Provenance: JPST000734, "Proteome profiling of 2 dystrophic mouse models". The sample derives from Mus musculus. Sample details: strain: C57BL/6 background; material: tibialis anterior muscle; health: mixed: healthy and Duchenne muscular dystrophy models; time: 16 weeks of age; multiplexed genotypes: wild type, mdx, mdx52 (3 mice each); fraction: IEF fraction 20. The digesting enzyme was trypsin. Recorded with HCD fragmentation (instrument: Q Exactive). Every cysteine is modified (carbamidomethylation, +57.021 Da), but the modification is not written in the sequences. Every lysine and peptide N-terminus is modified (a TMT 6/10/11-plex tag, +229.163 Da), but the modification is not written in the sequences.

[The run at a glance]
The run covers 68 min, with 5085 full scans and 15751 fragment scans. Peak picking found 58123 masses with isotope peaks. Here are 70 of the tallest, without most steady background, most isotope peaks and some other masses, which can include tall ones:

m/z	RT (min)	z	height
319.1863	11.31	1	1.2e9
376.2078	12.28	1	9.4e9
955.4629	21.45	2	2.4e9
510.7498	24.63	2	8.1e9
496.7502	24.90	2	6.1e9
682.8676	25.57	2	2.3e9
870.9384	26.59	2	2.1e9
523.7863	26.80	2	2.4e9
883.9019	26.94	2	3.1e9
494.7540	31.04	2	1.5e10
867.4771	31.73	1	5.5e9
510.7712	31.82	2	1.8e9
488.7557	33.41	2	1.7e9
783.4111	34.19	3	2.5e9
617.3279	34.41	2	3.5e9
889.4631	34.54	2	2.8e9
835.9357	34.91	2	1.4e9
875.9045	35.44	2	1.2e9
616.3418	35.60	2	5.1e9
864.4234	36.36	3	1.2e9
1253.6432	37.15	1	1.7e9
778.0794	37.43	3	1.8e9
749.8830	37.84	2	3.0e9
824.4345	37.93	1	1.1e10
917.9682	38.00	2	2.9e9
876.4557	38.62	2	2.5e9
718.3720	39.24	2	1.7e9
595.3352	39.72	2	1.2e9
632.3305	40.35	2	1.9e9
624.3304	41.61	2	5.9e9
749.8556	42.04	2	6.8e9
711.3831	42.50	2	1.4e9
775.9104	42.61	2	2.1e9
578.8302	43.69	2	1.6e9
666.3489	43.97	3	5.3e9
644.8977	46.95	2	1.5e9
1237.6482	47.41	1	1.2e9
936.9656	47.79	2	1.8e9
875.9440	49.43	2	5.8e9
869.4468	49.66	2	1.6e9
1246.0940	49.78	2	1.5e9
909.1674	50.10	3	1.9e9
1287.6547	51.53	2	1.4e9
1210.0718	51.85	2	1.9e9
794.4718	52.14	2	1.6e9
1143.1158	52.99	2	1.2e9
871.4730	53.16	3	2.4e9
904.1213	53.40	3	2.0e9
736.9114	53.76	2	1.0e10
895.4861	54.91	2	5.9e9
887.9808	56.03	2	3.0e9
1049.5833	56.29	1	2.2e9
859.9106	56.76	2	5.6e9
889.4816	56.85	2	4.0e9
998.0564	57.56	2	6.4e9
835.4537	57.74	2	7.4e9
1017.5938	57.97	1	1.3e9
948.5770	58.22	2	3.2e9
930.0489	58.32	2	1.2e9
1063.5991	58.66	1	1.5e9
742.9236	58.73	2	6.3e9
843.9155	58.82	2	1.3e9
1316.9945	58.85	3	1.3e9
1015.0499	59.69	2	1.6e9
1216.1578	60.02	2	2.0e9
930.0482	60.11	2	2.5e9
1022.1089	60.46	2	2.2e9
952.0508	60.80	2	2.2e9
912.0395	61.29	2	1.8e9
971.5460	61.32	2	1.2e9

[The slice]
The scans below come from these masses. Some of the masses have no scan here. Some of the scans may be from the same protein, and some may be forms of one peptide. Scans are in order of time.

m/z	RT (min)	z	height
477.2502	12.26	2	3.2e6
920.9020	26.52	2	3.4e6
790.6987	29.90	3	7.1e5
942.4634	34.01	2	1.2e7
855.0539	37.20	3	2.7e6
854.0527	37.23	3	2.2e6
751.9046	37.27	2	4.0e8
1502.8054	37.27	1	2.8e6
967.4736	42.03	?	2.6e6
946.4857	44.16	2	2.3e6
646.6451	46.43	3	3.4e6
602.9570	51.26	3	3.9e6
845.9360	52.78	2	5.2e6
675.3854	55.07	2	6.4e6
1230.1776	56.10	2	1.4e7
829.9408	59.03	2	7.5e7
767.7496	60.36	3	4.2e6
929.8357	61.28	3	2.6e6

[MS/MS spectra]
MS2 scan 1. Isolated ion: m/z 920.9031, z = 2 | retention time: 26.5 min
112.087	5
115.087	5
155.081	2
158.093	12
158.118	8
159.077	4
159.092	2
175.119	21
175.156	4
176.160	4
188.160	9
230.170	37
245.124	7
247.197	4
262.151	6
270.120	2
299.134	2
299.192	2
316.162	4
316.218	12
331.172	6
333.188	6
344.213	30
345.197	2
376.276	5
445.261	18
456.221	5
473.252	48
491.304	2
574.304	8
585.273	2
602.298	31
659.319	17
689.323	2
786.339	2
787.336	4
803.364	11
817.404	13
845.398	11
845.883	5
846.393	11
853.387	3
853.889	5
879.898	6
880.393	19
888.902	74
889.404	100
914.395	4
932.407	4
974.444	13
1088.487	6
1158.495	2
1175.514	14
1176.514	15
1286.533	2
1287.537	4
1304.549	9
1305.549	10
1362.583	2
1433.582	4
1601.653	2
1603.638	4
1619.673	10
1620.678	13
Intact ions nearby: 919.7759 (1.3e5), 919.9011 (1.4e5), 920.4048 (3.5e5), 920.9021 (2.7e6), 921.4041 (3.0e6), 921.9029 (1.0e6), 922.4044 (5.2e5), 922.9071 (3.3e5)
ID: NEEGWENSEGM[Oxidation]ASR
Reliability: very high, 99%
Not ruled out: none in contention
Protein: Immunoglobulin-like and fibronectin type III domain-containing protein 1 (Igfn1, Q3KNY0)
Peak annotations: imm(R-NH3) (112.087) | y1-NH3 (158.093) | int(AS) (159.077) | imm(W) (159.092) | y1 (175.119) | tag ion (230.170) | y2-NH3 (245.124) | y2 (262.151) | y3-NH3 (316.162) | a1 (316.218) | y3 (333.188) | b1 (344.213) | a2 (445.261) | b2 (473.252) | a3 (574.304) | b3-NH3 (585.273) | b3 (602.298) | b4 (659.319) | y7-CH4SO (689.323) | y8-CH4SO (803.364) | a5 (817.404) | b5 (845.398) | precursor-CH4SO(2+) (888.902) | precursor-CH4SO(2+) isotope (889.404) | y9-CH4SO (932.407) | b6 (974.444) | b7 (1088.487) | b8-NH3 (1158.495) | b8 (1175.514) | b8 isotope (1176.514) | b9-NH3 (1287.537) | b9 (1304.549) | b9 isotope (1305.549)

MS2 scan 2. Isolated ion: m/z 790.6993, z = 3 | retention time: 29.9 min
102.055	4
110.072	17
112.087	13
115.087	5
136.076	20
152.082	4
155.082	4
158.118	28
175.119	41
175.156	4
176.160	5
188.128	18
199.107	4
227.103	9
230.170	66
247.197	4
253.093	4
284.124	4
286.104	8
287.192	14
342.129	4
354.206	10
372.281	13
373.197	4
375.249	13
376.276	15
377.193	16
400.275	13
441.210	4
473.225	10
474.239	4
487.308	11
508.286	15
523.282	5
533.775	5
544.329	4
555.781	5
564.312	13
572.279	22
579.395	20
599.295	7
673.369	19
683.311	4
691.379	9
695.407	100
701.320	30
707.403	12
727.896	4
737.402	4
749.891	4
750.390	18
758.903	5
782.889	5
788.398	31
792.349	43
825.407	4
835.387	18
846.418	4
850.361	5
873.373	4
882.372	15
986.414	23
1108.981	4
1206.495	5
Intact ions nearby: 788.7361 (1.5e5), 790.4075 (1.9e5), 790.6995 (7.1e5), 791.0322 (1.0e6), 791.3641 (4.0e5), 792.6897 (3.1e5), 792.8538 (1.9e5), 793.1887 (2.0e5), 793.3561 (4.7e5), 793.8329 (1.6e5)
ID: GISGEDGYRGYP[Oxidation]GDEGGPGER
Reliability: high, 90%
Not ruled out: none in contention
Protein: Collagen alpha-3(VI) chain (Col6a3, E9PWQ3)
Peak annotations: imm(E) (102.055) | imm(R-NH3) (112.087) | imm(Y) (136.076) | y1 (175.119) | tag ion (230.170) | int(PGE) (284.124) | int(P[Oxidation]GD) (286.104) | b1 (287.192) | a2 (372.281) | int(GYR) (377.193) | b2 (400.275) | y4-NH3 (441.210) | b3 (487.308) | b4 (544.329) | y6 (572.279) | b5 (673.369) | y7-H2O (683.311) | y7 (701.320) | b6 (788.398) | b14(2+) (835.387) | y9 (873.373) | y10 (986.414) | y12 (1206.495)

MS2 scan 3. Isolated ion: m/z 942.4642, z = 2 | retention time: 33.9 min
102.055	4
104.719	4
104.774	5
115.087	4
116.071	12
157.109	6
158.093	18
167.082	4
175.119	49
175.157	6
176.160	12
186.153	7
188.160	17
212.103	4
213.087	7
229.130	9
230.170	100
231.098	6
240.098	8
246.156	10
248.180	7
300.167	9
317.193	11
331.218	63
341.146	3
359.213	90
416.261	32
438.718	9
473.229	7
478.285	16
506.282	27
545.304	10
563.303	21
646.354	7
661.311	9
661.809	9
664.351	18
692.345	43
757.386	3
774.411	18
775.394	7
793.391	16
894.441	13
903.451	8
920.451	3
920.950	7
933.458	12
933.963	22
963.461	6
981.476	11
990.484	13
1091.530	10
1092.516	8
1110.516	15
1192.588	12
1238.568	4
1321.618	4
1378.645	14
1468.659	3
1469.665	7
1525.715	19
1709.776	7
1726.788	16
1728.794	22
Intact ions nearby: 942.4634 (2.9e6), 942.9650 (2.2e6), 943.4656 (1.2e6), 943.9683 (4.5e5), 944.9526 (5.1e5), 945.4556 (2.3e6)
ID: EFGETTSEQTEVAAR
Reliability: very high, 99%
Not ruled out: none in contention
Protein: Supervillin (Svil, Q8K4L3)
Peak annotations: imm(E) (102.055) | y1-H2O (157.109) | y1-NH3 (158.093) | y1 (175.119) | int(ET-H2O) (213.087) | y2-NH3 (229.130) | tag ion (230.170) | int(ET) (231.098) | y2 (246.156) | y3-NH3 (300.167) | y3 (317.193) | a1 (331.218) | b1 (359.213) | y4 (416.261) | a2 (478.285) | b2 (506.282) | y5 (545.304) | b3 (563.303) | y6 (646.354) | y12(2+) (661.311) | y12(2+) isotope (661.809) | a4 (664.351) | b4 (692.345) | y7-NH3 (757.386) | y7 (774.411) | b5 (793.391) | b6 (894.441) | y8 (903.451) | precursor-H2O(2+) (933.458) | precursor-H2O(2+) isotope (933.963) | b7-H2O (963.461) | b7 (981.476) | y9 (990.484) | y10 (1091.530) | b8 (1110.516) | y11 (1192.588) | b9 (1238.568) | y12 (1321.618) | y13 (1378.645) | b11 (1468.659) | y14 (1525.715)

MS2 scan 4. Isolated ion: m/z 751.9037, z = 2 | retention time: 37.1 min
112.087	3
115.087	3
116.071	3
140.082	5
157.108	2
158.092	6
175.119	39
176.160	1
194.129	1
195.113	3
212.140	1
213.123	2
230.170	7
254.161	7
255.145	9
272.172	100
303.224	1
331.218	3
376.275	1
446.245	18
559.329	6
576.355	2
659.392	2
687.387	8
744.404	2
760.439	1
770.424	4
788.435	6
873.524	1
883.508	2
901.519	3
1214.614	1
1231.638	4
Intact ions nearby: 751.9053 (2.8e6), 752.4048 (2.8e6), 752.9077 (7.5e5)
ID: TDLQTITNDPR
Reliability: very high, 99%
Not ruled out: none in contention
Protein: Collagen alpha-3(VI) chain (Col6a3, E9PWQ3)
Peak annotations: imm(R-NH3) (112.087) | y1-H2O (157.108) | y1-NH3 (158.092) | y1 (175.119) | tag ion (230.170) | y2-H2O (254.161) | y2-NH3 (255.145) | y2 (272.172) | a1 (303.224) | b1 (331.218) | b2 (446.245) | b3 (559.329) | a4 (659.392) | b4 (687.387) | a5 (760.439) | b5-H2O (770.424) | b5 (788.435) | a6 (873.524) | b6-H2O (883.508) | b6 (901.519) | b9-NH3 (1214.614) | b9 (1231.638)

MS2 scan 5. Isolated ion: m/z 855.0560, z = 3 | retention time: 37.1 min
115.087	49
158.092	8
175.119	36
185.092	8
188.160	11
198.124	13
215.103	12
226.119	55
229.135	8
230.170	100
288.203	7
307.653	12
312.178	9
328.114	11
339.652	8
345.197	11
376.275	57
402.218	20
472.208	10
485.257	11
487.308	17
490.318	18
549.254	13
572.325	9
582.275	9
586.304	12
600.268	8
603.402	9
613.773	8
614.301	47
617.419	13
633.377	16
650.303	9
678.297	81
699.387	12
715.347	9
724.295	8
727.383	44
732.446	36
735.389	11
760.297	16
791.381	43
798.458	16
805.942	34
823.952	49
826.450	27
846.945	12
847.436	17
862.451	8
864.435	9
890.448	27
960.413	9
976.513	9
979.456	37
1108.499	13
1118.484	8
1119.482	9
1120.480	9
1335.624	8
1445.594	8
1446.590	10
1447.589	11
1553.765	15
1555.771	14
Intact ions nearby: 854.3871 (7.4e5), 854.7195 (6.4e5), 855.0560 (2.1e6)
ID: DGM[Oxidation]ELVPQPDDGTSICQCHR selected as M+3
Reliability: very high, 99%
Not ruled out: none in contention
Protein: Protein O-glucosyltransferase 3 (Poglut3, G5E897)
Peak annotations: y1-NH3 (158.092) | y1 (175.119) | tag ion (230.170) | y2 (312.178) | int(PDD) (328.114) | b1 (345.197) | b2 (402.218) | y3 (472.208) | b3-CH4SO (485.257) | b3 (549.254) | y4 (600.268) | b4-CH4SO (614.301) | a4 (650.303) | b4 (678.297) | b5-CH4SO (727.383) | y5 (760.297) | b5 (791.381) | b6-CH4SO (826.450) | a6 (862.451) | b6 (890.448) | y7 (960.413) | y9 (1118.484) | y9 isotope (1119.482) | y9 2nd isotope (1120.480) | y12 (1445.594) | y12 isotope (1446.590) | y12 2nd isotope (1447.589)

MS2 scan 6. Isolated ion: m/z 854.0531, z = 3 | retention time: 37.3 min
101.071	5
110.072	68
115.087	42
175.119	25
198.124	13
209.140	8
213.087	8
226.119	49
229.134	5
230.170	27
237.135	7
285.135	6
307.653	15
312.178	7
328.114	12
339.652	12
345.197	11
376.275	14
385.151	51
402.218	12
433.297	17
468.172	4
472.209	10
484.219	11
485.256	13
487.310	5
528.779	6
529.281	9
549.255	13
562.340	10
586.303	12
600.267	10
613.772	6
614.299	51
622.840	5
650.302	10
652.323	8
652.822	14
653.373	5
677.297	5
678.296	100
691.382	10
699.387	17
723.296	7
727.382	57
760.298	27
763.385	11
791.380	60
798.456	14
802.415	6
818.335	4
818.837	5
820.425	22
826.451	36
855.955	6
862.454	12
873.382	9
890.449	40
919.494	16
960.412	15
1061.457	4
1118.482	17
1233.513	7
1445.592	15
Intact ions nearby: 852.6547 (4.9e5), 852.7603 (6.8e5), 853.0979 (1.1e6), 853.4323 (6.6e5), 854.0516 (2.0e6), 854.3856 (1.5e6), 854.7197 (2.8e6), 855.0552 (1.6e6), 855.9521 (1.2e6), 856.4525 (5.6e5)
ID: DGM[Oxidation]ELVPQPDDGTSICQCHR
Reliability: very high, 99%
Not ruled out: none in contention
Protein: Protein O-glucosyltransferase 3 (Poglut3, G5E897)
Peak annotations: imm(Q) (101.071) | imm(H) (110.072) | y1 (175.119) | int(PQ-CO) (198.124) | int(PD) (213.087) | int(PQ) (226.119) | tag ion (230.170) | y2 (312.178) | int(PDD) (328.114) | b1 (345.197) | b2 (402.218) | y3 (472.209) | b3-CH4SO (485.256) | b3 (549.255) | y4 (600.267) | b4-CH4SO (614.299) | a4 (650.302) | b4 (678.296) | y12(2+) (723.296) | b5-CH4SO (727.382) | y5 (760.298) | a5 (763.385) | b5 (791.380) | b6-CH4SO (826.451) | a6 (862.454) | y6 (873.382) | b6 (890.449) | y7 (960.412) | y8 (1061.457) | y9 (1118.482) | y10 (1233.513) | y12 (1445.592)

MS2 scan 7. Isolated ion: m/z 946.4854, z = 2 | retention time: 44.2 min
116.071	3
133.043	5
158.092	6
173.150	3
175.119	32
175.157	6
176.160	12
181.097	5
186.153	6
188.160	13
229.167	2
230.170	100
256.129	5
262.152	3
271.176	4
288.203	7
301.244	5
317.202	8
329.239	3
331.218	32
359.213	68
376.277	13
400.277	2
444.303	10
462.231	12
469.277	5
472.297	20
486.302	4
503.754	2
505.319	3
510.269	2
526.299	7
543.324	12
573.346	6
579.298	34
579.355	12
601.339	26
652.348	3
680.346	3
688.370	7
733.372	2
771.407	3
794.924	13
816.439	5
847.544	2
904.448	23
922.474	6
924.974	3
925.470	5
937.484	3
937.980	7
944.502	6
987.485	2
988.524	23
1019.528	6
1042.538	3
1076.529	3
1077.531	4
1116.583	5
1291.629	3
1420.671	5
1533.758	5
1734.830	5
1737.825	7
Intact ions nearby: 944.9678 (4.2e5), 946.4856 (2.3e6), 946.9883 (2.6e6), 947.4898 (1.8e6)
ID: EIESTDTACIGPTLR
Reliability: very high, 99%
Not ruled out: none in contention
Protein: Exocyst complex component 6B (Exoc6b, A6H5Z3)
Peak annotations: imm(C(cam)) (133.043) | y1-NH3 (158.092) | y1 (175.119) | tag ion (230.170) | int(GPT) (256.129) | y2-NH3 (271.176) | y2 (288.203) | a1 (331.218) | b1 (359.213) | a2 (444.303) | y4-NH3 (469.277) | b2 (472.297) | y4 (486.302) | y5-NH3 (526.299) | y5 (543.324) | a3 (573.346) | b3 (601.339) | b4 (688.370) | b5-H2O (771.407) | y7 (816.439) | b6 (904.448) | precursor-H2O(2+) (937.484) | precursor-NH3(2+) (937.980) | b7-H2O (987.485) | y9 (988.524) | b8 (1076.529) | y12 (1291.629) | y13 (1420.671) | y14 (1533.758)

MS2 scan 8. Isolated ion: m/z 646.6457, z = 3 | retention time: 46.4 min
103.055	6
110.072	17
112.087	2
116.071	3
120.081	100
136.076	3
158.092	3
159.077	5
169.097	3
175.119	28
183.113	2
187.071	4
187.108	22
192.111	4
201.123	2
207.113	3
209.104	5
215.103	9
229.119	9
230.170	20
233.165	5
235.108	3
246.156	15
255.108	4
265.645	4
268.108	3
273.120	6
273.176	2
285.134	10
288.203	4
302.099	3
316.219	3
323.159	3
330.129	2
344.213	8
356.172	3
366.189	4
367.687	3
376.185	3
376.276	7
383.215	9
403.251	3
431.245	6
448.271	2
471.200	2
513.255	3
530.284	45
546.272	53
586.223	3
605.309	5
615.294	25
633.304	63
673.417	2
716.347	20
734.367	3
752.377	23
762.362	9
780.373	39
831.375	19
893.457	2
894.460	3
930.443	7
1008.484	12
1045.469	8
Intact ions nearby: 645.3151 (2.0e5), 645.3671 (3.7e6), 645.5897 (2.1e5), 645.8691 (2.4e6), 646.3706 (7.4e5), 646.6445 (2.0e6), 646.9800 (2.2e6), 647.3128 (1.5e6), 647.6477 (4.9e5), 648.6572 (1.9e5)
ID: NSDSFIDVDADFHAR
Reliability: very high, 99%
Not ruled out: none in contention
Protein: Terminal uridylyltransferase 7 (Tut7, Q5BLK4)
Peak annotations: imm(H) (110.072) | imm(R-NH3) (112.087) | imm(F) (120.081) | y1-NH3 (158.092) | int(DA-CO) (159.077) | y1 (175.119) | int(DA) (187.071) | int(DV-CO) (187.108) | y3(2+) (192.111) | int(ID-CO) (201.123) | int(SF-CO) (207.113) | int(HA) (209.104) | int(DV) (215.103) | int(ID) (229.119) | tag ion (230.170) | int(SF) (235.108) | y2 (246.156) | y4(2+) (265.645) | int(FH) (285.134) | int(DAD) (302.099) | a1 (316.219) | y5(2+) (323.159) | int(DVD) (330.129) | b1 (344.213) | int(FHA) (356.172) | y3-NH3 (366.189) | int(FID) (376.185) | y3 (383.215) | a2 (403.251) | b2 (431.245) | int(ADFH) (471.200) | y4-NH3 (513.255) | y4 (530.284) | b3 (546.272) | a4 (605.309) | b4-H2O (615.294) | b4 (633.304) | y6 (716.347) | a5 (752.377) | b5-H2O (762.362) | b5 (780.373) | y7 (831.375) | b6 (893.457) | y8 (930.443) | b7 (1008.484) | y9 (1045.469)

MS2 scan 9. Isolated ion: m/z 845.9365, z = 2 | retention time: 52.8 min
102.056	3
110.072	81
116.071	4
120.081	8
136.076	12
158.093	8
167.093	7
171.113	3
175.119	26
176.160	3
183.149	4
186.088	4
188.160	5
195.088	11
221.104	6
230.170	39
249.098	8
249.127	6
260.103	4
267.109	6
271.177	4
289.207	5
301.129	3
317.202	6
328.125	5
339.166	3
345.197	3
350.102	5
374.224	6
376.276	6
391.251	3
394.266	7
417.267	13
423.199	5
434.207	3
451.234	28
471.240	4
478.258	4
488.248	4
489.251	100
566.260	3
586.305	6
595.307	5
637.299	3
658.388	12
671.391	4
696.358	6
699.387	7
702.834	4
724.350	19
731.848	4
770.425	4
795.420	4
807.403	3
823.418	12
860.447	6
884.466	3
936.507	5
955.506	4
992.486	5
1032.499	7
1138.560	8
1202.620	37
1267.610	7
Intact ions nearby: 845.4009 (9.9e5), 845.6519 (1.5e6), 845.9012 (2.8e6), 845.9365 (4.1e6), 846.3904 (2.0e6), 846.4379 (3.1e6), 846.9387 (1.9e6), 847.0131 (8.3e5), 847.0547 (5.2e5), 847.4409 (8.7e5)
ID: SGDPIANAVADM[Dioxidation]LR
Reliability: high, 90%
Not ruled out: none in contention
Protein: Tropomodulin-4 (Tmod4, Q9JLH8)
Peak annotations: y1-NH3 (158.093) | int(AV) (171.113) | y1 (175.119) | int(AN) (186.088) | tag ion (230.170) | y2-NH3 (271.177) | a1 (289.207) | b1 (317.202) | int(ADM[Dioxidation]) (350.102) | b2 (374.224) | y3-NH3 (434.207) | y3 (451.234) | b3-H2O (471.240) | b3 (489.251) | y4 (566.260) | b4 (586.305) | y5 (637.299) | a5 (671.391) | b5 (699.387) | b6 (770.425) | y7 (807.403) | b7 (884.466) | b8 (955.506) | y9 (992.486) | y11 (1202.620)

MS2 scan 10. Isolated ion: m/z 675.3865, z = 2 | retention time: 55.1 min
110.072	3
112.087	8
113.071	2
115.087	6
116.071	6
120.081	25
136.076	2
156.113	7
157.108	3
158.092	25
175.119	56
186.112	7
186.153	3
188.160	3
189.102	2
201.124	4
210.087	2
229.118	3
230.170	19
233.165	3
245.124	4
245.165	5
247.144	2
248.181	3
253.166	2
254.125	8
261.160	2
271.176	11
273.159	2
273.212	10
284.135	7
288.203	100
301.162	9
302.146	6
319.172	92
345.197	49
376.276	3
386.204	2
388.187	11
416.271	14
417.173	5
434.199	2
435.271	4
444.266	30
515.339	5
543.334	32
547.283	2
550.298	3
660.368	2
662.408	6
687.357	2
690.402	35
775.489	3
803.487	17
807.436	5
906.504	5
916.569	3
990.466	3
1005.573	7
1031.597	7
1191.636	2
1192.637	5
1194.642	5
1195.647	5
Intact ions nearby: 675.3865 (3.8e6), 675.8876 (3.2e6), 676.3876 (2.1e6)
ID: DVVFLIDGSR
Reliability: very high, 99%
Not ruled out: none in contention
Protein: Collagen alpha-3(VI) chain (Col6a3, E9PWQ3)
Peak annotations: imm(R-NH3) (112.087) | imm(F) (120.081) | y1-H2O (157.108) | y1-NH3 (158.092) | y1 (175.119) | int(ID-CO) (201.124) | int(ID) (229.118) | tag ion (230.170) | int(FL-CO) (233.165) | y2-NH3 (245.124) | int(VF) (247.144) | int(FL) (261.160) | y3-H2O (301.162) | y3-NH3 (302.146) | y3 (319.172) | b1 (345.197) | a2 (416.271) | y4-NH3 (417.173) | y4 (434.199) | b2 (444.266) | a3 (515.339) | b3 (543.334) | y5 (547.283) | y6 (660.368) | a4 (662.408) | b4 (690.402) | a5 (775.489) | b5 (803.487) | y7 (807.436) | y8 (906.504) | b6 (916.569) | y9 (1005.573) | b7 (1031.597)

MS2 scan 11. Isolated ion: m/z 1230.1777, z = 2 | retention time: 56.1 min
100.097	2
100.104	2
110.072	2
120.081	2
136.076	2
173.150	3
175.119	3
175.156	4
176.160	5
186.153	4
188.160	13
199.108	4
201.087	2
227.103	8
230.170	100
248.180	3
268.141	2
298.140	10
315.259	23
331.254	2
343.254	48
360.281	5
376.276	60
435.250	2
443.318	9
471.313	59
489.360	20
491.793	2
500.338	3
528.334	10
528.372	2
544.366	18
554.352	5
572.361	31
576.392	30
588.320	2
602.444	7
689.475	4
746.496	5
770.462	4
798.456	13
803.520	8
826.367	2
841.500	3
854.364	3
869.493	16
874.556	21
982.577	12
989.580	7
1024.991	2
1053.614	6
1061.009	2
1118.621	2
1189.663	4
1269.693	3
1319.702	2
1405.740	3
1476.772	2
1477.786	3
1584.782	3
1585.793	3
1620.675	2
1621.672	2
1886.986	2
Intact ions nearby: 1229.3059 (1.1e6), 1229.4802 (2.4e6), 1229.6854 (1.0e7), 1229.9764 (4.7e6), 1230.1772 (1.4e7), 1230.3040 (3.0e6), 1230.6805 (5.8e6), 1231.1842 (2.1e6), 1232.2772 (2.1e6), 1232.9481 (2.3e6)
ID: LQTPEALASEAEDAGGISIK selected as M+1
Reliability: very high, 99%
Not ruled out: none in contention
Protein: Immunoglobulin-like and fibronectin type III domain-containing protein 1 (Igfn1, Q3KNY0)
Peak annotations: int(TP) (199.108) | int(EA) (201.087) | int(PE) (227.103) | tag ion (230.170) | int(PEA) (298.140) | a1 (315.259) | b1 (343.254) | y1 (376.276) | a2 (443.318) | b2 (471.313) | y2 (489.360) | a3 (544.366) | b3-H2O (554.352) | b3 (572.361) | y3 (576.392) | y4 (689.475) | y5 (746.496) | a5 (770.462) | b5 (798.456) | y6 (803.520) | a6 (841.500) | b6 (869.493) | y7 (874.556) | b7 (982.577) | y8 (989.580) | b8 (1053.614) | y9 (1118.621) | y10 (1189.663) | b10 (1269.693) | y12 (1405.740) | y13 (1476.772) | y13 isotope (1477.786) | b13 (1584.782) | b13 isotope (1585.793) | y17 (1886.986)

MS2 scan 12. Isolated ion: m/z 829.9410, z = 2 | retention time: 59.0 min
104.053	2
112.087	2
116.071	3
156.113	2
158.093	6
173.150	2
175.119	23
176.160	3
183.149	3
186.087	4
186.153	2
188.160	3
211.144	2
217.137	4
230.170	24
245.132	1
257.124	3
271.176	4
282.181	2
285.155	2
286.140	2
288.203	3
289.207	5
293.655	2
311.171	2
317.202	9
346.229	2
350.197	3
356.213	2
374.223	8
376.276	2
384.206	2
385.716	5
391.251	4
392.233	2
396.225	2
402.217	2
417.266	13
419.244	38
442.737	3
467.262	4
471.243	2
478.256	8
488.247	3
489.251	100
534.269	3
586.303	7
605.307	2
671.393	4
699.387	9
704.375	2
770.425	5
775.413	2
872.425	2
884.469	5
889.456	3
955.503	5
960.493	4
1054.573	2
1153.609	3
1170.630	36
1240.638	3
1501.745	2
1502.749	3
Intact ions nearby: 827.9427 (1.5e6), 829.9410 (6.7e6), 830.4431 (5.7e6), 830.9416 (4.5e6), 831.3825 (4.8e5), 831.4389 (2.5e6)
Relative to scan 9, the neutral mass is about 31.99 Da lighter. Recurring here: scan 9's b2, b3, b4, b5, b6, b7, b8 and y1. Moved by the same mass: scan 9's y3 to 419.244, y4 to 534.269, y5 to 605.307, y7 to 775.413, y9 to 960.493.
ID: SGDPIANAVADMLR
Reliability: very high, 99%
Not ruled out: none in contention
Protein: Tropomodulin-4 (Tmod4, Q9JLH8)
Peak annotations: imm(M) (104.053) | imm(R-NH3) (112.087) | y1-NH3 (158.093) | y1 (175.119) | int(PI-CO) (183.149) | int(AN) (186.087) | int(PI) (211.144) | int(ML-CO) (217.137) | tag ion (230.170) | int(ML) (245.132) | int(ANA) (257.124) | y2-NH3 (271.176) | int(PIA) (282.181) | int(NAV) (285.155) | int(VAD) (286.140) | y2 (288.203) | a1 (289.207) | b1 (317.202) | a2 (346.229) | b2-H2O (356.213) | b2 (374.223) | int(PIAN) (396.225) | y3-NH3 (402.217) | y3 (419.244) | int(PIANA) (467.262) | b3-H2O (471.243) | b3 (489.251) | y4 (534.269) | b4 (586.303) | y5 (605.307) | a5 (671.393) | b5 (699.387) | y6 (704.375) | b6 (770.425) | y7 (775.413) | y8-NH3 (872.425) | b7 (884.469) | y8 (889.456) | b8 (955.503) | y9 (960.493) | b9 (1054.573) | y11-NH3 (1153.609) | y11 (1170.630) | b11 (1240.638)

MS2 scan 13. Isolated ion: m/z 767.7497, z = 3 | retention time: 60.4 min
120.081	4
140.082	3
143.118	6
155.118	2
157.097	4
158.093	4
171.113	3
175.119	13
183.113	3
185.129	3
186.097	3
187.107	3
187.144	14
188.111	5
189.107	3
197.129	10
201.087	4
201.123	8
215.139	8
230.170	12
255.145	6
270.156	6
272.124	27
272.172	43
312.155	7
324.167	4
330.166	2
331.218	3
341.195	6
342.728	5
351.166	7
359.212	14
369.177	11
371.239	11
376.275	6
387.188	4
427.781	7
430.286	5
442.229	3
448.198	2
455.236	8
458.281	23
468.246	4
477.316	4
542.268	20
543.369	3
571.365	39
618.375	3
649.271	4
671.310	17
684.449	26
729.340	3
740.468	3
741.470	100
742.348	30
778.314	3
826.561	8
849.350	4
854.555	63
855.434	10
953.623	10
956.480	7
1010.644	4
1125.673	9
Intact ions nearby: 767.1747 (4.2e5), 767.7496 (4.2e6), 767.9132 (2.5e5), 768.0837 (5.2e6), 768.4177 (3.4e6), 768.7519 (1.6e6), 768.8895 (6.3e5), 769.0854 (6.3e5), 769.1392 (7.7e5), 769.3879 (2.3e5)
ID: EVLLGIVGDLTIAESNCP[Oxidation]R
Reliability: low, 50%
Not ruled out: none in contention
Protein: Collagen alpha-3(VI) chain (Col6a3, E9PWQ3), if the peptide is right
Peak annotations: int(LG-CO) (143.118) | int(VG) (157.097) | y1-NH3 (158.093) | int(LG) (171.113) | y1 (175.119) | int(IA) (185.129) | int(LT-CO) (187.144) | int(LT-H2O) (197.129) | int(AE) (201.087) | int(LT) (215.139) | tag ion (230.170) | y2-H2O (270.156) | int(VGD) (272.124) | int(DLT-H2O) (312.155) | int(DLT) (330.166) | a1 (331.218) | b1 (359.212) | int(GDLT) (387.188) | a2 (430.286) | y3 (448.198) | b2 (458.281) | a3 (543.369) | b3 (571.365) | y5 (649.271) | b4 (684.449) | b5 (741.470) | y6 (778.314) | a6 (826.561) | y7 (849.350) | b6 (854.555) | b7 (953.623) | b8 (1010.644) | b9 (1125.673)

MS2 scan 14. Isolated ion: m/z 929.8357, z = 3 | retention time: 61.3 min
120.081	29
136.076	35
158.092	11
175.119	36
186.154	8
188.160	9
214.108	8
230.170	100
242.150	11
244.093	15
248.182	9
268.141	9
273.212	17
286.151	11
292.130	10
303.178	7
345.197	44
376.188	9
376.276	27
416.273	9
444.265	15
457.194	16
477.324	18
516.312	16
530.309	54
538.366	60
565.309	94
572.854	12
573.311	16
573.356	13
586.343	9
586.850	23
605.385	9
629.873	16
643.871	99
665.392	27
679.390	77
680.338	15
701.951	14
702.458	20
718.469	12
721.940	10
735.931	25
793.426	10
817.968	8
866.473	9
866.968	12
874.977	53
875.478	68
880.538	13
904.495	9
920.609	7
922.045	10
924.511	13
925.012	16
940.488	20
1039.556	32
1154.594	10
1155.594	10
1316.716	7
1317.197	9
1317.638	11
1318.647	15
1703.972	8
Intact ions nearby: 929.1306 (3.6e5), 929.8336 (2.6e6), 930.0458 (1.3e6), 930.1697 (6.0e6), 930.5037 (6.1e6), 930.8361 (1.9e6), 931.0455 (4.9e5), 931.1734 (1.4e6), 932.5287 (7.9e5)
ID: DVEKELNALYDVFLDVYQR
Reliability: very high, 99%
Not ruled out: none in contention
Protein: Deoxyribonuclease-1-like 1 (Dnase1l1, Q9D7J6)
Peak annotations: imm(F) (120.081) | imm(Y) (136.076) | y1-NH3 (158.092) | y1 (175.119) | tag ion (230.170) | y2-NH3 (286.151) | int(YQ) (292.130) | y2 (303.178) | b1 (345.197) | int(FLD) (376.188) | a2 (416.273) | b2 (444.265) | b5(2+) (530.309) | y4 (565.309) | b3 (573.311) | b6(2+) (586.850) | b7(2+) (643.871) | b8(2+) (679.390) | y5 (680.338) | b9(2+) (735.931) | y6 (793.426) | b11(2+) (874.977) | b11(2+) isotope (875.478) | b12(2+) (924.511) | b12(2+) isotope (925.012) | y7 (940.488) | y8 (1039.556) | y9 (1154.594) | y9 isotope (1155.594) | y10 (1317.638) | y10 isotope (1318.647)

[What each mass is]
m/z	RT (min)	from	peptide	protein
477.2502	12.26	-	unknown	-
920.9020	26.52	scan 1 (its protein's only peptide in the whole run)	NEEGWENSEGM[Oxidation]ASR	Igfn1 (rests on one peptide)
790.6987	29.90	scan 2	GISGEDGYRGYP[Oxidation]GDEGGPGER	Col6a3
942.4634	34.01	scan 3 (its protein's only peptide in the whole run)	EFGETTSEQTEVAAR	Svil (rests on one peptide)
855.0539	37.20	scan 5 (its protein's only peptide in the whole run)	DGM[Oxidation]ELVPQPDDGTSICQCHR selected as M+3	Poglut3 (rests on one peptide)
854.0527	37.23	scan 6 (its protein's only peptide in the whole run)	DGM[Oxidation]ELVPQPDDGTSICQCHR	Poglut3 (rests on one peptide)
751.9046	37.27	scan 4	TDLQTITNDPR	Col6a3
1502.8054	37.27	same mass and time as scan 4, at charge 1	TDLQTITNDPR	Col6a3
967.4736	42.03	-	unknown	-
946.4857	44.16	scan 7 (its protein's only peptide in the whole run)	EIESTDTACIGPTLR	Exoc6b (rests on one peptide)
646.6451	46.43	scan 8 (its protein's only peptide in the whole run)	NSDSFIDVDADFHAR	Tut7 (rests on one peptide)
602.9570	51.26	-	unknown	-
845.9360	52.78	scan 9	SGDPIANAVADM[Dioxidation]LR	Tmod4
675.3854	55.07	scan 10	DVVFLIDGSR	Col6a3
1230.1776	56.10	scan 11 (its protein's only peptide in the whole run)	LQTPEALASEAEDAGGISIK selected as M+1	Igfn1 (rests on one peptide)
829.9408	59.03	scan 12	SGDPIANAVADMLR	Tmod4
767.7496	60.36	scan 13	EVLLGIVGDLTIAESNCP[Oxidation]R (only a guess)	Col6a3, if the peptide is right
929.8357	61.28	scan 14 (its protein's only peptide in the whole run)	DVEKELNALYDVFLDVYQR	Dnase1l1 (rests on one peptide)

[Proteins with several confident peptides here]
- Scans 1 and 11: 2 peptides of Immunoglobulin-like and fibronectin type III domain-containing protein 1 (Igfn1, Q3KNY0). These scans cover residues 571-590 and 1092-1105 of its 2849 residues.
- Scans 2, 4 and 10: 3 peptides of Collagen alpha-3(VI) chain (Col6a3, E9PWQ3). These scans cover residues 1230-1239, 1578-1588 and 2050-2070 of its 3284 residues. Scan 13 may belong here too.